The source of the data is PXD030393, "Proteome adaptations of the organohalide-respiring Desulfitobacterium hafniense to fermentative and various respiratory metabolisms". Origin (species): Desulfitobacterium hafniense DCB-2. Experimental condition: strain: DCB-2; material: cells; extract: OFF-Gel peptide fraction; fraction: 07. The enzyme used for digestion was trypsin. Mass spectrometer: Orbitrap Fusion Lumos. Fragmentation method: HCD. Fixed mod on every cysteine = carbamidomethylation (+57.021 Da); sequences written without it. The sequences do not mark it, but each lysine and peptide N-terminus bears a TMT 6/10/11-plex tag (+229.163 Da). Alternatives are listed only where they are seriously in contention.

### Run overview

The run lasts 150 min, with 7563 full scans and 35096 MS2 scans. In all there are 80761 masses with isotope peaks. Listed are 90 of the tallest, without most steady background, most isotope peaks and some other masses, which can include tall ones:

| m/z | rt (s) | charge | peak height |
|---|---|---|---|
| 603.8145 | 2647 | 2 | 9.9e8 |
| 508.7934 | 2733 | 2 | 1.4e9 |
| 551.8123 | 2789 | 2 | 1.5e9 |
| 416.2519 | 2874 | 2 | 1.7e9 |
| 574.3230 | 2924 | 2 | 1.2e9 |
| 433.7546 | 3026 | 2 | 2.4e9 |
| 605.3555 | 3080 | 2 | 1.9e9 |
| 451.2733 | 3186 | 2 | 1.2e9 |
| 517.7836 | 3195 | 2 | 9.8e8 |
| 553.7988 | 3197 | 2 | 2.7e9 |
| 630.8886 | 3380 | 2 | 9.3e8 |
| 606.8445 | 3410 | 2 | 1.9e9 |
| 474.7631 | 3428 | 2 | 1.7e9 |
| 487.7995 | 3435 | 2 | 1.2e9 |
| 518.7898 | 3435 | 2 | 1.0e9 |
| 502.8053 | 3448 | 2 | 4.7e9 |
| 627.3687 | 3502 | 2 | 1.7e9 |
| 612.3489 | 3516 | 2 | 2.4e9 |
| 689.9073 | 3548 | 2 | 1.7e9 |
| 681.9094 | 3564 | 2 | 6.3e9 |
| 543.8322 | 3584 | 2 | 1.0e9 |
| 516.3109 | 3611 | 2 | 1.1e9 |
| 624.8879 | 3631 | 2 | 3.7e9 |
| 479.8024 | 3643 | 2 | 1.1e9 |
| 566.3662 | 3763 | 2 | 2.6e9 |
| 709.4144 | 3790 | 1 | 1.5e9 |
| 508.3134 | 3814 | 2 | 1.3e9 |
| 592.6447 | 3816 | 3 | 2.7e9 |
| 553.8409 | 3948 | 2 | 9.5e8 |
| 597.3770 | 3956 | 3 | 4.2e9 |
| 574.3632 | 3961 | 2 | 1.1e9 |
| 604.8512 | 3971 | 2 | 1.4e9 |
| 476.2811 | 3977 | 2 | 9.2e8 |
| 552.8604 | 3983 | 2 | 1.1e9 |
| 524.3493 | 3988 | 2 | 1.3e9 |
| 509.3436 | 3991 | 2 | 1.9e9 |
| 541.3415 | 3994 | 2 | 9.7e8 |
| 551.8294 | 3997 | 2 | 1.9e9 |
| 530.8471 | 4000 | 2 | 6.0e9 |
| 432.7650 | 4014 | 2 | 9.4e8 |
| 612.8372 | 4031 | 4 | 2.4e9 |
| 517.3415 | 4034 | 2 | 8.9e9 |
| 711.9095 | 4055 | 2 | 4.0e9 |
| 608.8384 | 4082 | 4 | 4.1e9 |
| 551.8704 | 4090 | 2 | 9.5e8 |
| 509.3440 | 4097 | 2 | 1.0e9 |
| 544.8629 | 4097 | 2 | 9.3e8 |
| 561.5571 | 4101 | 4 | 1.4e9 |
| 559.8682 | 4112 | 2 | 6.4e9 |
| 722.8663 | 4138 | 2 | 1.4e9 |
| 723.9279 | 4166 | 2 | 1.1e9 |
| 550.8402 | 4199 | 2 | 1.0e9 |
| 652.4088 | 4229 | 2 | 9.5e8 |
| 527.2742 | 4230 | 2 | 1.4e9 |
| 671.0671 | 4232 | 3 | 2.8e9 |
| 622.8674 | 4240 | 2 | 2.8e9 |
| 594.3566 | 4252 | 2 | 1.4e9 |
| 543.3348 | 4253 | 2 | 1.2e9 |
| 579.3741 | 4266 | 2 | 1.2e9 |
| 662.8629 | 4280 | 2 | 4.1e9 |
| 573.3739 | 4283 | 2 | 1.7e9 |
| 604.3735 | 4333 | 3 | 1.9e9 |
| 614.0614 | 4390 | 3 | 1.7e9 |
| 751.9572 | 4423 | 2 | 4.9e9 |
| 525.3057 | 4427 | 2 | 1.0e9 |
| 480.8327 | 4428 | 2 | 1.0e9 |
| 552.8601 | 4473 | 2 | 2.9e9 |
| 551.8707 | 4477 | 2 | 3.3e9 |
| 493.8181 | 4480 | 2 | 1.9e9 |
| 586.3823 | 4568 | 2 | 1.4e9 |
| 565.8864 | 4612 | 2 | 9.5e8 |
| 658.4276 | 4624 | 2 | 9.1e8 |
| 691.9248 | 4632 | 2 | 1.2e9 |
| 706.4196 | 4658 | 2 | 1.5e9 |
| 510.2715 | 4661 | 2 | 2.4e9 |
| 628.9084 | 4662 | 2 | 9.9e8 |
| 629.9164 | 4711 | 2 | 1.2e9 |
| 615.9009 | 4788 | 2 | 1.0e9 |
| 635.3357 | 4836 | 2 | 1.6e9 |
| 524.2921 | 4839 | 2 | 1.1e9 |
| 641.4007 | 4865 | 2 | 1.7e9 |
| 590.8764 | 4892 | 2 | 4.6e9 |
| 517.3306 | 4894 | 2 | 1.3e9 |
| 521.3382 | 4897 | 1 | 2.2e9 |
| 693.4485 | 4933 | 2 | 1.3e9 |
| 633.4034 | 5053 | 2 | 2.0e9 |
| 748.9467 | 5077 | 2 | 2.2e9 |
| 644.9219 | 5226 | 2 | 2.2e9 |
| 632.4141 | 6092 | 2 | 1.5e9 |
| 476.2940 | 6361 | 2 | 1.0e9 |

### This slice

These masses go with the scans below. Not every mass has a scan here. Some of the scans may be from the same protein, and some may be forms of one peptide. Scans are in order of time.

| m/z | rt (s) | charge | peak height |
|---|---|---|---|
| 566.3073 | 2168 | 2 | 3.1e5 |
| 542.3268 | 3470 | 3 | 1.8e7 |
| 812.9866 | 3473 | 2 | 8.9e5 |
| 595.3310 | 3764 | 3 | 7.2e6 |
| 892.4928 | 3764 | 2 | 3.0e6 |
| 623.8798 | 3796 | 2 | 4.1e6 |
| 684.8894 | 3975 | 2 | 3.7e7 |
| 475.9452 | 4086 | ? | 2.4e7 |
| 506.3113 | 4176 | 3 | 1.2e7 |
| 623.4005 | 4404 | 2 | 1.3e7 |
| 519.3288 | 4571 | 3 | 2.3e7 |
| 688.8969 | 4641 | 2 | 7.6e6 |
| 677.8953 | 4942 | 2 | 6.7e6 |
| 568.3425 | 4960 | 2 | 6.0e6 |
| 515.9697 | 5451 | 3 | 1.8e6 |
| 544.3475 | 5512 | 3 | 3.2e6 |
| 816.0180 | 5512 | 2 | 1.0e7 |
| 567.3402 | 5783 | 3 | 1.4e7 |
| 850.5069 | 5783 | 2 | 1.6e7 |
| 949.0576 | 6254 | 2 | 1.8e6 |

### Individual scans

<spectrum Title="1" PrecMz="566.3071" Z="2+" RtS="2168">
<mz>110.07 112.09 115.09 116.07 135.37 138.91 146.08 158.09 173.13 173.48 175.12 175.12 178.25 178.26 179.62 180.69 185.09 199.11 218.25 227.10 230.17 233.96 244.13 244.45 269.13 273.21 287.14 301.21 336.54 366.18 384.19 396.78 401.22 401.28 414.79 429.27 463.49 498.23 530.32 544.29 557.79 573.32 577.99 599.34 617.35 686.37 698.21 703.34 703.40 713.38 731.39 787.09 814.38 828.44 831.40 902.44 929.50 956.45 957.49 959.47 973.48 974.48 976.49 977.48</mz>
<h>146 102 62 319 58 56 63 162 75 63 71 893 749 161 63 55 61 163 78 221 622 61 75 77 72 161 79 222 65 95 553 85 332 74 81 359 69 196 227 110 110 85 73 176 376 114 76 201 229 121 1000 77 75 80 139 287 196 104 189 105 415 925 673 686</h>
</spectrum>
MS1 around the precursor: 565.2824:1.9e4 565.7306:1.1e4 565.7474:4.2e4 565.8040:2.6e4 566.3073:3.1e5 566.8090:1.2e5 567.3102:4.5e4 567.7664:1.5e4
Suggested sequence: AQTSNPER [0.99]
From: Rhodanese domain protein (Dhaf_1508, B8FP35)
Assignments: {"112.09": "imm(R-NH3)", "158.09": "y1-NH3+", "175.12": "y1+", "199.11": "internal PE-CO", "227.10": "internal PE", "230.17": "intact tag", "273.21": "a1+", "287.14": "y2-NH3+", "301.21": "b1+", "384.19": "y3-NH3+", "401.22": "y3+", "401.28": "a2+", "429.27": "b2+", "498.23": "y4-NH3+", "530.32": "b3+", "557.79": "parent-NH3++", "599.34": "b4-H2O+", "617.35": "b4+", "703.34": "y6+", "703.40": "a5+", "713.38": "b5-H2O+", "731.39": "b5+", "814.38": "y7-NH3+", "831.40": "y7+", "929.50": "a7+", "957.49": "b7+"}

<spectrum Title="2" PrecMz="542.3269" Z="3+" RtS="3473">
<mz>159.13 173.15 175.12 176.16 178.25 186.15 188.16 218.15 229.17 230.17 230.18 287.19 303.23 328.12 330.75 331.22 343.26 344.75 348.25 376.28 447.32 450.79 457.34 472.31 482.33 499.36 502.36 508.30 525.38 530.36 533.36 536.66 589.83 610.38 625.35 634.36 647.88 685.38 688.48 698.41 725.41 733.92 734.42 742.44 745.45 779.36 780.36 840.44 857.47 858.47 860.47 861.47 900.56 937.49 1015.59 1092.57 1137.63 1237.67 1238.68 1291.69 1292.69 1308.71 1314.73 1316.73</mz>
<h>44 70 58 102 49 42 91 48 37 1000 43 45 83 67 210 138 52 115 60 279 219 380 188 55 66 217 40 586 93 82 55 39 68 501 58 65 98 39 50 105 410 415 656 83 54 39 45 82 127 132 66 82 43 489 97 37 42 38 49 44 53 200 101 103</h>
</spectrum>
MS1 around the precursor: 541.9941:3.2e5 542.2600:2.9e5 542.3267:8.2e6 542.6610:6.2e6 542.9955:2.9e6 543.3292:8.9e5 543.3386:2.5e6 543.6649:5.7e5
Suggested sequence: TKPDDYAK [0.99]
From: L-seryl-tRNA(Sec) selenium transferase (selA, B8FUK2)
Assignments: {"230.17": "intact tag", "303.23": "a1+", "328.12": "internal PDD", "331.22": "b1+", "344.75": "b2++", "376.28": "y1+", "447.32": "y2+", "450.79": "b4++", "508.30": "b5++", "589.83": "b6++", "610.38": "y3+", "625.35": "b7++", "647.88": "y7++", "685.38": "internal KPDD", "688.48": "b2+", "725.41": "y4+", "840.44": "y5+", "900.56": "b4+", "937.49": "y6+", "1015.59": "b5+"}

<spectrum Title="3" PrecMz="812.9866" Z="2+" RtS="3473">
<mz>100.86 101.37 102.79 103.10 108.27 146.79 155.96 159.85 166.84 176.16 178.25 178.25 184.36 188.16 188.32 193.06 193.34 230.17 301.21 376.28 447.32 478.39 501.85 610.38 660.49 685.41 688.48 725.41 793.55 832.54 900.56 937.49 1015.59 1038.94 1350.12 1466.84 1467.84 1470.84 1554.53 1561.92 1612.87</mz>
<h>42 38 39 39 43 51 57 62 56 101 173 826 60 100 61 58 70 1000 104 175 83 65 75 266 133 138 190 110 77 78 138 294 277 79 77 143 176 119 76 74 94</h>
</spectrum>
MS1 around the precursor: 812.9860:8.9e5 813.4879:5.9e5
The same neutral mass as scan 2, in a different charge state and at about the same time. Recurring here: that scan's b2+, b4+, b5+, y1+, y2+, y3+, y4+ and y6+.
Suggested sequence: TKPDDYAK [0.99]
From: L-seryl-tRNA(Sec) selenium transferase (selA, B8FUK2)
Assignments: {"230.17": "intact tag", "376.28": "y1+", "447.32": "y2+", "610.38": "y3+", "660.49": "a2+", "688.48": "b2+", "725.41": "y4+", "900.56": "b4+", "937.49": "y6+", "1015.59": "b5+"}

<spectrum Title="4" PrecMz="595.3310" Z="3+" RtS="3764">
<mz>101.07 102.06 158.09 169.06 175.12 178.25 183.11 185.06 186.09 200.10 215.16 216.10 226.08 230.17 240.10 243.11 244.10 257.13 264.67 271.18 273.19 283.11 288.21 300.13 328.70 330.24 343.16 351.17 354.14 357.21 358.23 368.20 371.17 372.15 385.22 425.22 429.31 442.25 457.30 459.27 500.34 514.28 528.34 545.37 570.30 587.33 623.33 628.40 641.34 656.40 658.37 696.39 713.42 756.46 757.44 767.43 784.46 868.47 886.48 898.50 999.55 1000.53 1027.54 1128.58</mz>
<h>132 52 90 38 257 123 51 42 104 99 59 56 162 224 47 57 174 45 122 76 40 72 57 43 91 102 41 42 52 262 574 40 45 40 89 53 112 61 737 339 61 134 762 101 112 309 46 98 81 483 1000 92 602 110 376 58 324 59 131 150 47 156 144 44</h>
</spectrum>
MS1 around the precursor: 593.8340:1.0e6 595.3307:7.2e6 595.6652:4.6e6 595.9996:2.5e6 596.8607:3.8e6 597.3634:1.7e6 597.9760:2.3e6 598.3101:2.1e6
Suggested sequence: QVAQGANEVAQGNLR [0.99]
From: Methyl-accepting chemotaxis sensory transducer with Cache sensor (Dhaf_0079, B8FY43)
Assignments: {"101.07": "imm(Q)", "102.06": "imm(E)", "158.09": "y1-NH3+", "175.12": "y1+", "186.09": "internal QG", "200.10": "internal AQ", "216.10": "internal NE-CO", "226.08": "internal NE-H2O", "230.17": "intact tag", "243.11": "internal GAN", "244.10": "internal NE", "257.13": "internal AQG", "271.18": "y2-NH3+", "288.21": "y2+", "300.13": "internal QGN", "330.24": "a1+", "343.16": "internal NEV", "358.23": "b1+", "371.17": "internal QGAN", "372.15": "internal GANE", "385.22": "y3-NH3+", "429.31": "a2+", "442.25": "y4-NH3+", "457.30": "b2+", "459.27": "y4+", "500.34": "a3+", "528.34": "b3+", "570.30": "y5-NH3+", "587.33": "y5+", "628.40": "a4+", "641.34": "y6-NH3+", "656.40": "b4+", "658.37": "y6+", "696.39": "b5-NH3+", "713.42": "b5+", "756.46": "a6+", "757.44": "y7+", "767.43": "b6-NH3+", "784.46": "b6+", "868.47": "y8-H2O+", "886.48": "y8+", "898.50": "b7+", "999.55": "a8+", "1000.53": "y9+", "1027.54": "b8+", "1128.58": "y11+"}

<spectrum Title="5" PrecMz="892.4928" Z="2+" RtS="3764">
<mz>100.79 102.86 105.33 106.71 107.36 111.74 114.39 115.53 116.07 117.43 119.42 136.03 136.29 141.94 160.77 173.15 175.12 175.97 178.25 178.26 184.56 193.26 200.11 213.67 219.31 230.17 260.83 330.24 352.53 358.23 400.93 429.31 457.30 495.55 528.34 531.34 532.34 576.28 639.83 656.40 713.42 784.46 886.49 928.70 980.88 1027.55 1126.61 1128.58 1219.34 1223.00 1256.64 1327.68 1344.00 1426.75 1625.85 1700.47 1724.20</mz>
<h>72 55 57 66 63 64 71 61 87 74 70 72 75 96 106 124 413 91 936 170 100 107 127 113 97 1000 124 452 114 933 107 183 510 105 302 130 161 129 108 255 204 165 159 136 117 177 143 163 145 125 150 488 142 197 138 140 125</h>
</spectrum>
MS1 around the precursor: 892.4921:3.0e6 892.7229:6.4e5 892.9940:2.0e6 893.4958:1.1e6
The same neutral mass as scan 4, in a different charge state and at about the same time. Shared peaks include that scan's b3+, b4+, b5+, b6+, b8+, y1+, y8+ and y11+.
Suggested sequence: QVAQGANEVAQGNLR [0.99]
From: Methyl-accepting chemotaxis sensory transducer with Cache sensor (Dhaf_0079, B8FY43)
Assignments: {"175.12": "y1+", "200.11": "internal AQ", "230.17": "intact tag", "330.24": "a1+", "358.23": "b1+", "429.31": "a2+", "457.30": "b2+", "528.34": "b3+", "656.40": "b4+", "713.42": "b5+", "784.46": "b6+", "886.49": "y8+", "1027.55": "b8+", "1126.61": "b9+", "1128.58": "y11+", "1256.64": "y12+", "1327.68": "y13+", "1426.75": "y14+"}

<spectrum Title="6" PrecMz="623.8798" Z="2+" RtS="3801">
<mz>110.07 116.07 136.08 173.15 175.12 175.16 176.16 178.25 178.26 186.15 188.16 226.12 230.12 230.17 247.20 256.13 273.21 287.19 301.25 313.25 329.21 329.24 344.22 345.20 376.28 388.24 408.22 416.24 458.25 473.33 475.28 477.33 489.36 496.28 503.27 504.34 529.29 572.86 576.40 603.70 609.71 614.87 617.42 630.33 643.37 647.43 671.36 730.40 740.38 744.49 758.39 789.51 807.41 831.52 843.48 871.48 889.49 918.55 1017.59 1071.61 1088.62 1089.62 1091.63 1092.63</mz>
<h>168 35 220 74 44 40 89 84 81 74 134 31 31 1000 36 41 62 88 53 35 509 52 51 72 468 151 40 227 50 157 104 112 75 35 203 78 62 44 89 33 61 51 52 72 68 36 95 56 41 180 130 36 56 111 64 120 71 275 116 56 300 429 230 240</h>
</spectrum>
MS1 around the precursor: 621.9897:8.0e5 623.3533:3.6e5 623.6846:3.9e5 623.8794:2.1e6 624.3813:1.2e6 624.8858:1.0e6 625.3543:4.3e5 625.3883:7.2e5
Suggested sequence: GESPASLK [0.99]
From: Uncharacterized protein (Dhaf_2879, B8FXI3)
Assignments: {"230.17": "intact tag", "256.13": "internal SPA", "287.19": "b1+", "376.28": "y1+", "388.24": "a2+", "416.24": "b2+", "475.28": "a3+", "489.36": "y2+", "503.27": "b3+", "576.40": "y3+", "614.87": "parent-H2O++", "643.37": "a5+", "647.43": "y4+", "671.36": "b5+", "730.40": "a6+", "740.38": "b6-H2O+", "744.49": "y5+", "758.39": "b6+", "831.52": "y6+", "843.48": "a7+", "871.48": "b7+"}

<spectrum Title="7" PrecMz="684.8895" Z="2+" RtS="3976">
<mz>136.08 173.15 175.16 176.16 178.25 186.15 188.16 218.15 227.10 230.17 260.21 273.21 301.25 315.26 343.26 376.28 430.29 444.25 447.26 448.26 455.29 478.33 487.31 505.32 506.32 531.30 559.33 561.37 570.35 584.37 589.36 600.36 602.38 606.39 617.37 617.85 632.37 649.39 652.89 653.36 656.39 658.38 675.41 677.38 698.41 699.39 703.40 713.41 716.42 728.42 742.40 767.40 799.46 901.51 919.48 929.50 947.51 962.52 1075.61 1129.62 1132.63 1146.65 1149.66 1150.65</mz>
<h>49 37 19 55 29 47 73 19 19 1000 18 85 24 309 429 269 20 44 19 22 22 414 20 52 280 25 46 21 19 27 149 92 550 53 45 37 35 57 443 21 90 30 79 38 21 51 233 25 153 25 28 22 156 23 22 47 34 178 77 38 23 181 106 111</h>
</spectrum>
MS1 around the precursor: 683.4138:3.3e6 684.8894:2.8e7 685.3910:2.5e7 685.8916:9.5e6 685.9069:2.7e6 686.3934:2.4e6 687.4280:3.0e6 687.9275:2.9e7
Suggested sequence: LYM(ox)NPEK [0.99]
From: L-seryl-tRNA(Sec) selenium transferase (selA, B8FUK2)
Assignments: {"136.08": "imm(Y)", "230.17": "intact tag", "315.26": "a1+", "343.26": "b1+", "376.28": "y1+", "478.33": "a2+", "487.31": "y2-H2O+", "505.32": "y2+", "506.32": "b2+", "584.37": "y3-H2O+", "589.36": "b3-CH4SO+", "602.38": "y3+", "652.89": "parent-CH4SO++", "653.36": "b3+", "698.41": "y4-H2O+", "699.39": "y4-NH3+", "703.40": "b4-CH4SO+", "716.42": "y4+", "767.40": "b4+", "799.46": "y5-CH4SO+", "929.50": "b6-CH4SO+", "962.52": "y6-CH4SO+"}

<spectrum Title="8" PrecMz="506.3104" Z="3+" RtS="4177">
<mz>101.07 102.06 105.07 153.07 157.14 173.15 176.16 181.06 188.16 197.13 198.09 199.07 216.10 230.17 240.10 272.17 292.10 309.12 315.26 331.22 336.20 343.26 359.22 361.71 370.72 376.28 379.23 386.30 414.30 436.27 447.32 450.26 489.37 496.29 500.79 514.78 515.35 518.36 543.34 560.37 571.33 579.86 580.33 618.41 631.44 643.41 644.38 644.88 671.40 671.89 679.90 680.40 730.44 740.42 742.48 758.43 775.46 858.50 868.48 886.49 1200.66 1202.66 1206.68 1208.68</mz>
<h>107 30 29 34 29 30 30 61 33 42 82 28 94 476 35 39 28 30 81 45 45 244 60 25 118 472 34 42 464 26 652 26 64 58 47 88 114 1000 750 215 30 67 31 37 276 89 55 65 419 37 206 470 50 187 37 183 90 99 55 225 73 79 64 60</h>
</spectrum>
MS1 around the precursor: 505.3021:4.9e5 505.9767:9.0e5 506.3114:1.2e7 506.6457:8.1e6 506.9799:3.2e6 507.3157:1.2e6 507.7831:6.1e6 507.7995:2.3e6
Suggested sequence: LAEQSQIAAK [0.90]
From: Methyl-accepting chemotaxis sensory transducer with Cache sensor (Dhaf_0079, B8FY43)
Assignments: {"101.07": "imm(Q)", "102.06": "imm(E)", "198.09": "internal QS-H2O", "216.10": "internal QS", "230.17": "intact tag", "315.26": "a1+", "343.26": "b1+", "376.28": "y1+", "386.30": "a2+", "414.30": "b2+", "447.32": "y2+", "515.35": "a3+", "518.36": "y3+", "543.34": "b3+", "631.44": "y4+", "643.41": "a4+", "671.40": "b4+", "730.44": "a5+", "740.42": "b5-H2O+", "742.48": "y5-NH3+", "758.43": "b5+", "858.50": "a6+", "868.48": "b6-H2O+", "886.49": "b6+"}

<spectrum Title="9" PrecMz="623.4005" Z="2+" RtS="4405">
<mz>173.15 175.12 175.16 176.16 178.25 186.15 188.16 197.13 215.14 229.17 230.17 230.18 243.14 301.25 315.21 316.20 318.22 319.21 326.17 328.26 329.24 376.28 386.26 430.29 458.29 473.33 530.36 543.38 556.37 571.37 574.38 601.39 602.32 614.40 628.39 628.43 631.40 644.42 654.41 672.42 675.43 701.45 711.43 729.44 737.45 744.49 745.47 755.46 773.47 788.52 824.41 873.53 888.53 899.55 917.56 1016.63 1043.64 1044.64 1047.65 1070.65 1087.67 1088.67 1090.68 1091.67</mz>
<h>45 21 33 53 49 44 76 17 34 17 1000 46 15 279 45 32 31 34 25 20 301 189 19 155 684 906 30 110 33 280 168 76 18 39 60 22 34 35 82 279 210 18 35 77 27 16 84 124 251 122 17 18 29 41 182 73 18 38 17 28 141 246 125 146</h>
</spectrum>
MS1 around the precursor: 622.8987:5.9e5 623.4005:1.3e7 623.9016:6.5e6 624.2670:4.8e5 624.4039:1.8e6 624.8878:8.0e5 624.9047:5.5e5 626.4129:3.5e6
Suggested sequence: VEITTPK [0.99]
From: CheC, inhibitor of MCP methylation / FliN fusion protein (Dhaf_4142, B8FTQ8)
Assignments: {"197.13": "internal IT-H2O", "215.14": "internal IT", "230.17": "intact tag", "243.14": "internal EI", "301.25": "a1+", "329.24": "b1+", "376.28": "y1+", "430.29": "a2+", "458.29": "b2+", "473.33": "y2+", "543.38": "a3+", "556.37": "y3-H2O+", "571.37": "b3+", "574.38": "y3+", "614.40": "parent-H2O++", "644.42": "a4+", "654.41": "b4-H2O+", "672.42": "b4+", "675.43": "y4+", "745.47": "a5+", "755.46": "b5-H2O+", "773.47": "b5+", "788.52": "y5+", "899.55": "y6-H2O+", "917.56": "y6+"}

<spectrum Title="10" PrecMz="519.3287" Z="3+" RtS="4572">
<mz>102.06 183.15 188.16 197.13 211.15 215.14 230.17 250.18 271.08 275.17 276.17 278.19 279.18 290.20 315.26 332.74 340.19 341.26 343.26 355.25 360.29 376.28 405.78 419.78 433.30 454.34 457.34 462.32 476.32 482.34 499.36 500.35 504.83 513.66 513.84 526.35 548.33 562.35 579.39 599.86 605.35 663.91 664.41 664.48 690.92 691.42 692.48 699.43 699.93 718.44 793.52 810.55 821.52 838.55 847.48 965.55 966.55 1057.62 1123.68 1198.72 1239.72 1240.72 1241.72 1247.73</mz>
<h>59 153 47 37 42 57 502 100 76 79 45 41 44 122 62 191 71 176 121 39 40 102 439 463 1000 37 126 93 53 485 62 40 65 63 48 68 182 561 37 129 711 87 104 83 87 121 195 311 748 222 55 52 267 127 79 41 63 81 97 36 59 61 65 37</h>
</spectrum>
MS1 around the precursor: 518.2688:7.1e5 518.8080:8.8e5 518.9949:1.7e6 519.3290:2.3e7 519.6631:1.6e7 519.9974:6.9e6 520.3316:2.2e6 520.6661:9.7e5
Suggested sequence: IRPIEIGDGK [0.99]
From: GCN5-related N-acetyltransferase (Dhaf_1377, B8G2B5)
Assignments: {"102.06": "imm(E)", "183.15": "internal PI-CO", "211.15": "internal PI", "230.17": "intact tag", "250.18": "b2++", "290.20": "b3-NH3++", "315.26": "a1+", "340.19": "internal PIE", "343.26": "b1+", "355.25": "b4++", "376.28": "y1+", "419.78": "b5++", "433.30": "y2+", "476.32": "b6++", "482.34": "b2-NH3+", "499.36": "b2+", "504.83": "b7++", "548.33": "y3+", "562.35": "b8++", "579.39": "b3-NH3+", "605.35": "y4+", "692.48": "b4-NH3+", "718.44": "y5+", "810.55": "a5+", "821.52": "b5-NH3+", "838.55": "b5+", "847.48": "y6+", "1057.62": "y8+", "1123.68": "b8+"}

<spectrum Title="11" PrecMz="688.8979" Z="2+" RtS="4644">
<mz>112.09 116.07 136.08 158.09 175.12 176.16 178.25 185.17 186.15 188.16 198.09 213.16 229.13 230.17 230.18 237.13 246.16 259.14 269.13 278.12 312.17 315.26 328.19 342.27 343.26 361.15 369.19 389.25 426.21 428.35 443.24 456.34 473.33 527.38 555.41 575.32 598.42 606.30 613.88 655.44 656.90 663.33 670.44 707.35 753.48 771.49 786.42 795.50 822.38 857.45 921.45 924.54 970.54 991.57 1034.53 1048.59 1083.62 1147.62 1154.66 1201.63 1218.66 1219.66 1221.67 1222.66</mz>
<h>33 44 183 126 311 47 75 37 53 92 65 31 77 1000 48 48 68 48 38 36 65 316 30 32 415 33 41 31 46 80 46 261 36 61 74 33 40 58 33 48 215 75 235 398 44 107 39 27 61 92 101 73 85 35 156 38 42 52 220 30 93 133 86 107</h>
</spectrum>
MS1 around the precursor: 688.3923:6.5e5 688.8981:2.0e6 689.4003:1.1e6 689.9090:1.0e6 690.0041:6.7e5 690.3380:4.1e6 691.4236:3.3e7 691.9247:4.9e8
Suggested sequence: LIAAGM(ox)GELTR [0.99]
From: Reductive dehalogenase (Dhaf_0711, B8FVY9)
Assignments: {"112.09": "imm(R-NH3)", "158.09": "y1-NH3+", "175.12": "y1+", "230.17": "intact tag", "259.14": "y2-NH3+", "315.26": "a1+", "343.26": "b1+", "389.25": "y3+", "428.35": "a2+", "456.34": "b2+", "527.38": "b3+", "575.32": "y5+", "598.42": "b4+", "655.44": "b5+", "656.90": "parent-CH4SO++", "786.42": "y8-CH4SO+", "795.50": "b7-CH4SO+", "857.45": "y9-CH4SO+", "921.45": "y9+", "924.54": "b8-CH4SO+", "970.54": "b8-H2O+", "1034.53": "y10+", "1083.62": "b9-H2O+"}

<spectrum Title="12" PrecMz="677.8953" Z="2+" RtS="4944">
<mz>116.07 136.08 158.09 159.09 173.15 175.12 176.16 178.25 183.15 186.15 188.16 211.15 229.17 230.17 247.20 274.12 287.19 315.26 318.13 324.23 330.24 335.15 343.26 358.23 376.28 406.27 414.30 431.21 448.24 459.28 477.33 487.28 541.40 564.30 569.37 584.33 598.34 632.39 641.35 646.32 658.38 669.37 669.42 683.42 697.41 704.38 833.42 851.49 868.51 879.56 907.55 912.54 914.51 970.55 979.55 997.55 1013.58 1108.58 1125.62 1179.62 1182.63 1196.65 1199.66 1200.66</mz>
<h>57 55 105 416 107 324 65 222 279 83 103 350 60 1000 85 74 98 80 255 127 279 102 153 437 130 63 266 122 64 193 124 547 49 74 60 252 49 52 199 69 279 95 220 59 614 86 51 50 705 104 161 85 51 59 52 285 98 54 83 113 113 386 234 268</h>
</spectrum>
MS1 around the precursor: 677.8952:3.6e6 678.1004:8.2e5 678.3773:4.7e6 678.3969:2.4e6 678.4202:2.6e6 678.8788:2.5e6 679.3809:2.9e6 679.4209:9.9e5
Suggested sequence: QEPIPIICR [0.99]
From: L-seryl-tRNA(Sec) selenium transferase (selA, B8FUK2)
Assignments: {"158.09": "y1-NH3+", "175.12": "y1+", "183.15": "internal PI-CO", "211.15": "internal PI", "230.17": "intact tag", "274.12": "internal IC", "318.13": "y2-NH3+", "324.23": "internal IPI", "330.24": "a1+", "335.15": "y2+", "358.23": "b1+", "431.21": "y3-NH3+", "448.24": "y3+", "459.28": "a2+", "487.28": "b2+", "584.33": "b3+", "641.35": "y5-NH3+", "658.38": "y5+", "669.42": "a4+", "697.41": "b4+", "851.49": "y7-NH3+", "868.51": "y7+", "879.56": "a6+", "907.55": "b6+", "979.55": "y8-H2O+", "997.55": "y8+"}
Probably mixed in: LVVEQNIVGR/2 at m/z 678.42, with b3+ 541.40, b6+ 912.54, y8+ 914.51, y9+ 1013.58

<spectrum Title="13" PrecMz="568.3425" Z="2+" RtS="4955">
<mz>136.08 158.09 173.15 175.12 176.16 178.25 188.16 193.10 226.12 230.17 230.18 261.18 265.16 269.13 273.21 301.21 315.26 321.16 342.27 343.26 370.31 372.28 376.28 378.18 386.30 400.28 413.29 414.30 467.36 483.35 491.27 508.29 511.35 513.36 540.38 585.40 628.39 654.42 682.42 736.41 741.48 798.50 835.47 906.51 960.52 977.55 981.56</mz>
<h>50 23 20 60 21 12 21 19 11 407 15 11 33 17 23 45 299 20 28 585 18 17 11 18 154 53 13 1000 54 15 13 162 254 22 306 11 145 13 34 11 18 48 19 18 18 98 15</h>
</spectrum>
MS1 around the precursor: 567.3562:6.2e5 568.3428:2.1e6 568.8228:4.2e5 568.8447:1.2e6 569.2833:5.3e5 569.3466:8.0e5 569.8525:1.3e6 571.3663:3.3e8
Suggested sequence: AVIDLGYR [0.99]
From: Reductive dehalogenase (Dhaf_0711, B8FVY9)
Assignments: {"136.08": "imm(Y)", "158.09": "y1-NH3+", "175.12": "y1+", "230.17": "intact tag", "273.21": "a1+", "301.21": "b1+", "321.16": "y2-NH3+", "372.28": "a2+", "378.18": "y3-NH3+", "400.28": "b2+", "491.27": "y4-NH3+", "508.29": "y4+", "513.36": "b3+", "628.39": "b4+", "736.41": "y6+", "741.48": "b5+", "798.50": "b6+", "835.47": "y7+"}

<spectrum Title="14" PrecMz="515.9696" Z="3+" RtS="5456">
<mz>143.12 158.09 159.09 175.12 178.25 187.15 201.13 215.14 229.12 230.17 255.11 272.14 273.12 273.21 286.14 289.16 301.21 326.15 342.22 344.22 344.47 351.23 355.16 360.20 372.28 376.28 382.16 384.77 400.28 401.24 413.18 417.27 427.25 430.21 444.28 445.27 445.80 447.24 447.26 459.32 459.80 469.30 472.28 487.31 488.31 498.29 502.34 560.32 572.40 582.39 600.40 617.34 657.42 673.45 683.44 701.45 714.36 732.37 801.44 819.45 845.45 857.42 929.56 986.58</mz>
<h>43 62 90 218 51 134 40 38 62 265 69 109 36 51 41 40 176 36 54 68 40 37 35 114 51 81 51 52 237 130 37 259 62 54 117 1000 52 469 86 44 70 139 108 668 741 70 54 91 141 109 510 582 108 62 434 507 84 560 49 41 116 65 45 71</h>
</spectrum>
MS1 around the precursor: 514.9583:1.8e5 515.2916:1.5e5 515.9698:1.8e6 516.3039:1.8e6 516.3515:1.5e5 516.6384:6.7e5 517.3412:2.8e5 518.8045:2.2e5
Suggested sequence: AVSLTIDGLSANR [0.99]
From: L-seryl-tRNA(Sec) selenium transferase (selA, B8FUK2)
Assignments: {"158.09": "y1-NH3+", "175.12": "y1+", "187.15": "internal LT-CO", "201.13": "internal SL", "215.14": "internal LT", "229.12": "internal ID", "230.17": "intact tag", "255.11": "internal SAN-H2O", "272.14": "y2-NH3+", "273.12": "internal SAN", "273.21": "a1+", "286.14": "internal IDG", "289.16": "y2+", "301.21": "b1+", "360.20": "y3+", "372.28": "a2+", "400.28": "b2+", "430.21": "y4-NH3+", "447.24": "y4+", "459.32": "a3+", "469.30": "b3-H2O+", "487.31": "b3+", "560.32": "y5+", "572.40": "a4+", "582.39": "b4-H2O+", "600.40": "b4+", "617.34": "y6+", "673.45": "a5+", "683.44": "b5-H2O+", "701.45": "b5+", "714.36": "y7-H2O+", "732.37": "y7+", "845.45": "y8+", "929.56": "b7+", "986.58": "b8+"}

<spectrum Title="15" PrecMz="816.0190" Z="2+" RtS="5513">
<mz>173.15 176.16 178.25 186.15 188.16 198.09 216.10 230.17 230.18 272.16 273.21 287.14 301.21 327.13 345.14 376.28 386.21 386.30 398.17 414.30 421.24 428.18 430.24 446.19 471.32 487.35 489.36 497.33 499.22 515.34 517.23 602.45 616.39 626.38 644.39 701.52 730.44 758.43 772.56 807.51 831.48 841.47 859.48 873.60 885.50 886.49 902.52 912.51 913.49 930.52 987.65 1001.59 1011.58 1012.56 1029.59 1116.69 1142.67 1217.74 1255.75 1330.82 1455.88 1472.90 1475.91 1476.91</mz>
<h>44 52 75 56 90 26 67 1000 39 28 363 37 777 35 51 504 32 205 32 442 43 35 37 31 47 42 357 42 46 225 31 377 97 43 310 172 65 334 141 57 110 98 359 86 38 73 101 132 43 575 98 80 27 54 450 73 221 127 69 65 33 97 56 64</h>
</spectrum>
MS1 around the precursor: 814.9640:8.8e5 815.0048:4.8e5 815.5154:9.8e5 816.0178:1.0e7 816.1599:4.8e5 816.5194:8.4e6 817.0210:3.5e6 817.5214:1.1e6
Suggested sequence: AITENTAVLLK [0.99]
From: L-seryl-tRNA(Sec) selenium transferase (selA, B8FUK2)
Assignments: {"198.09": "internal NT-H2O", "216.10": "internal NT", "230.17": "intact tag", "272.16": "internal TAV", "273.21": "a1+", "287.14": "internal NTA", "301.21": "b1+", "327.13": "internal TEN-H2O", "345.14": "internal TEN", "376.28": "y1+", "386.21": "internal NTAV", "386.30": "a2+", "414.30": "b2+", "446.19": "internal TENT", "487.35": "a3+", "489.36": "y2+", "497.33": "b3-H2O+", "515.34": "b3+", "602.45": "y3+", "616.39": "a4+", "626.38": "b4-H2O+", "644.39": "b4+", "701.52": "y4+", "730.44": "a5+", "758.43": "b5+", "772.56": "y5+", "807.51": "parent-NH3++", "831.48": "a6+", "841.47": "b6-H2O+", "859.48": "b6+", "873.60": "y6+", "902.52": "a7+", "912.51": "b7-H2O+", "913.49": "b7-NH3+", "930.52": "b7+", "987.65": "y7+", "1001.59": "a8+", "1011.58": "b8-H2O+", "1012.56": "b8-NH3+", "1029.59": "b8+", "1116.69": "y8+", "1142.67": "b9+", "1217.74": "y9+", "1255.75": "b10+", "1330.82": "y10+"}

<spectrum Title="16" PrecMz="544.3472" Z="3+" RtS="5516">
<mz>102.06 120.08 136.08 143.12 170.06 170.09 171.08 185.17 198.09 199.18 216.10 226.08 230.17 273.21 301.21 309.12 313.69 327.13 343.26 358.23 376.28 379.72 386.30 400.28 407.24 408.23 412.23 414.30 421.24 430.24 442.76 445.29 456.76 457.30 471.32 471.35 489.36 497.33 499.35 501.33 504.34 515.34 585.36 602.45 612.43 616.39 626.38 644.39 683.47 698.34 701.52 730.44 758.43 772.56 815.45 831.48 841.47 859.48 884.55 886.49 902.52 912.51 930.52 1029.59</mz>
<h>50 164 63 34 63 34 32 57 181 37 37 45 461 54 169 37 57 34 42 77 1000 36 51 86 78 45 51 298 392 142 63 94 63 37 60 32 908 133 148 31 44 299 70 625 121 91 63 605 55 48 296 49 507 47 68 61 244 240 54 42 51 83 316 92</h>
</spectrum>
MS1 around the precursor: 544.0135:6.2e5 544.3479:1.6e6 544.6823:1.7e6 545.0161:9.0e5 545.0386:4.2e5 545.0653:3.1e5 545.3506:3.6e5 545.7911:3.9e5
The same neutral mass as scan 15, at another charge and at about the same time. The peaks in common include that scan's b6+, b7+, b8+, y1+, y2+, y3+, y4+ and y5+.
Suggested sequence: AITENTAVLLK [0.99]
From: L-seryl-tRNA(Sec) selenium transferase (selA, B8FUK2)
Assignments: {"102.06": "imm(E)", "198.09": "internal NT-H2O", "216.10": "internal NT", "230.17": "intact tag", "273.21": "a1+", "301.21": "b1+", "376.28": "y1+", "386.30": "a2+", "414.30": "b2+", "471.35": "y2-H2O+", "489.36": "y2+", "497.33": "b3-H2O+", "515.34": "b3+", "602.45": "y3+", "616.39": "a4+", "626.38": "b4-H2O+", "644.39": "b4+", "701.52": "y4+", "730.44": "a5+", "758.43": "b5+", "772.56": "y5+", "831.48": "a6+", "841.47": "b6-H2O+", "859.48": "b6+", "902.52": "a7+", "912.51": "b7-H2O+", "930.52": "b7+", "1029.59": "b8+"}

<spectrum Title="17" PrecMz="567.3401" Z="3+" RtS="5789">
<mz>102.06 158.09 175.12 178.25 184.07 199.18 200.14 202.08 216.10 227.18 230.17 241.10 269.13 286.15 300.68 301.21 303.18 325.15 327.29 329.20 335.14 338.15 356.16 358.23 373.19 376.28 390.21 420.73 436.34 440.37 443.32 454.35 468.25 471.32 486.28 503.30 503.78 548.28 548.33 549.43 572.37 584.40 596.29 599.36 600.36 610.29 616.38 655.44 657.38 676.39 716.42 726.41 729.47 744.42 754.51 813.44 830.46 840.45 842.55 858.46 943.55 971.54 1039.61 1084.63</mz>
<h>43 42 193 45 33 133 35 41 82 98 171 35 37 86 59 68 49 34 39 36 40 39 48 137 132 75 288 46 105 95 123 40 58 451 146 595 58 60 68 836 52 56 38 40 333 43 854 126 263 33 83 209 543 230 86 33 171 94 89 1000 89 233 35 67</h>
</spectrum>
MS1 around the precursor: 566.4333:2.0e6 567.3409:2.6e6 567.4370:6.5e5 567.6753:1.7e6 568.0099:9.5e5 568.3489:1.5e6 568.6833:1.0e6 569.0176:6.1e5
Suggested sequence: AGIEGSNLLILSQR [0.99]
From: CheC, inhibitor of MCP methylation / FliN fusion protein (Dhaf_4142, B8FTQ8)
Assignments: {"102.06": "imm(E)", "158.09": "y1-NH3+", "175.12": "y1+", "184.07": "internal SN-H2O", "199.18": "internal LL-CO", "202.08": "internal SN", "216.10": "internal SQ", "227.18": "internal LL", "230.17": "intact tag", "286.15": "y2-NH3+", "301.21": "b1+", "303.18": "y2+", "358.23": "b2+", "373.19": "y3-NH3+", "390.21": "y3+", "443.32": "a3+", "471.32": "b3+", "486.28": "y4-NH3+", "503.30": "y4+", "572.37": "a4+", "599.36": "y5-NH3+", "600.36": "b4+", "616.38": "y5+", "657.38": "b5+", "716.42": "a6+", "726.41": "b6-H2O+", "729.47": "y6+", "744.42": "b6+", "830.46": "a7+", "840.45": "b7-H2O+", "842.55": "y7+", "858.46": "b7+", "943.55": "a8+", "971.54": "b8+", "1084.63": "b9+"}

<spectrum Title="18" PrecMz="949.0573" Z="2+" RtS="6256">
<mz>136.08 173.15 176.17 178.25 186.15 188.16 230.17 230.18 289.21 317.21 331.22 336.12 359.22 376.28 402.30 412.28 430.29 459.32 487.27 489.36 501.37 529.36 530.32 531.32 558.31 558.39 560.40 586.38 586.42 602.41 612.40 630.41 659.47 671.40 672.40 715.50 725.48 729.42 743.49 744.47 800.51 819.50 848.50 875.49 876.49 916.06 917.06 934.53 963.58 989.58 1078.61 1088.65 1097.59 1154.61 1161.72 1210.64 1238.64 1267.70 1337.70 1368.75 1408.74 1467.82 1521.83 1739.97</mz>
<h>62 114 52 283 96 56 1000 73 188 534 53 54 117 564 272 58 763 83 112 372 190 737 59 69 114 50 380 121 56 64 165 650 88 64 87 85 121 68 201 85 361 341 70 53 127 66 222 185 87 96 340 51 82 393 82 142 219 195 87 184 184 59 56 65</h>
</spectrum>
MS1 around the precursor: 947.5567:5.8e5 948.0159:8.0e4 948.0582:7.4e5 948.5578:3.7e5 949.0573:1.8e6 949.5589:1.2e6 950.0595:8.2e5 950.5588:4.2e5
Suggested sequence: SLVTLGYDCVALK [0.99]
From: Rhodanese domain protein (Dhaf_1508, B8FP35)
Assignments: {"136.08": "imm(Y)", "230.17": "intact tag", "289.21": "a1+", "317.21": "b1+", "336.12": "internal GYD", "376.28": "y1+", "402.30": "a2+", "412.28": "b2-H2O+", "430.29": "b2+", "489.36": "y2+", "501.37": "a3+", "529.36": "b3+", "560.40": "y3+", "602.41": "a4+", "612.40": "b4-H2O+", "630.41": "b4+", "659.47": "y4+", "715.50": "a5+", "725.48": "b5-H2O+", "743.49": "b5+", "800.51": "b6+", "819.50": "y5+", "934.53": "y6+", "963.58": "b7+", "1078.61": "b8+", "1097.59": "y7+", "1154.61": "y8+", "1210.64": "a9+", "1238.64": "b9+", "1267.70": "y9+", "1337.70": "b10+", "1368.75": "y10+", "1408.74": "b11+", "1467.82": "y11+", "1521.83": "b12+"}

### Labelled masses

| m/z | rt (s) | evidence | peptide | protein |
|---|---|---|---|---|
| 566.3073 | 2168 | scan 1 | AQTSNPER | Rhodanese domain protein (B8FP35) |
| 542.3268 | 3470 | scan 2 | TKPDDYAK | selA |
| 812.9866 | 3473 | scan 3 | TKPDDYAK | selA |
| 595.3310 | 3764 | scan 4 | QVAQGANEVAQGNLR | Methyl-accepting chemotaxis sensory transducer with Cache sensor (B8FY43) |
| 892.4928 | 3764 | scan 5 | QVAQGANEVAQGNLR | Methyl-accepting chemotaxis sensory transducer with Cache sensor (B8FY43) |
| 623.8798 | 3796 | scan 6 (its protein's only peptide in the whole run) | GESPASLK | Uncharacterized protein (B8FXI3) (rests on one peptide) |
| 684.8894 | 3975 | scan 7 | LYM(ox)NPEK | selA |
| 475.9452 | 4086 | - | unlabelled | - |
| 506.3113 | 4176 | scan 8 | LAEQSQIAAK | Methyl-accepting chemotaxis sensory transducer with Cache sensor (B8FY43) |
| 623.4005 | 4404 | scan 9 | VEITTPK | CheC, inhibitor of MCP methylation / FliN fusion protein (B8FTQ8) |
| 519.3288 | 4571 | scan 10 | IRPIEIGDGK | GCN5-related N-acetyltransferase (B8G2B5) |
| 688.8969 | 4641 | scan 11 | LIAAGM(ox)GELTR | Reductive dehalogenase (B8FVY9) |
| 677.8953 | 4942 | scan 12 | QEPIPIICR | selA |
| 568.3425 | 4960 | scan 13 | AVIDLGYR | Reductive dehalogenase (B8FVY9) |
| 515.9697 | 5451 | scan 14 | AVSLTIDGLSANR | selA |
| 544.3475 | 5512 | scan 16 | AITENTAVLLK | selA |
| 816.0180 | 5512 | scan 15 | AITENTAVLLK | selA |
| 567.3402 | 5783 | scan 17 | AGIEGSNLLILSQR | CheC, inhibitor of MCP methylation / FliN fusion protein (B8FTQ8) |
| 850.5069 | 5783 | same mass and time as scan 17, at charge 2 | AGIEGSNLLILSQR | CheC, inhibitor of MCP methylation / FliN fusion protein (B8FTQ8) |
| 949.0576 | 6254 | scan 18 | SLVTLGYDCVALK | Rhodanese domain protein (B8FP35) |

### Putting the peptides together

- Scans 1 and 18: 2 peptides of Rhodanese domain protein (Dhaf_1508, B8FP35). These scans cover residues 105-112 and 296-308 of its 352 residues.
- Scans 2, 3, 7, 12, 14, 15 and 16: 5 peptides of L-seryl-tRNA(Sec) selenium transferase (selA, B8FUK2). These scans cover residues 217-235, 351-357, 419-431 and 438-446 of its 476 residues.
- Scans 4, 5 and 8: 2 peptides of Methyl-accepting chemotaxis sensory transducer with Cache sensor (Dhaf_0079, B8FY43). These scans cover residues 238-252 and 449-458 of its 588 residues.
- Scans 9 and 17: 2 peptides of CheC, inhibitor of MCP methylation / FliN fusion protein (Dhaf_4142, B8FTQ8). These scans cover residues 64-70 and 96-109 of its 417 residues.
- Scans 11 and 13: 2 peptides of Reductive dehalogenase (Dhaf_0711, B8FVY9). These scans cover residues 66-73 and 320-330 of its 488 residues.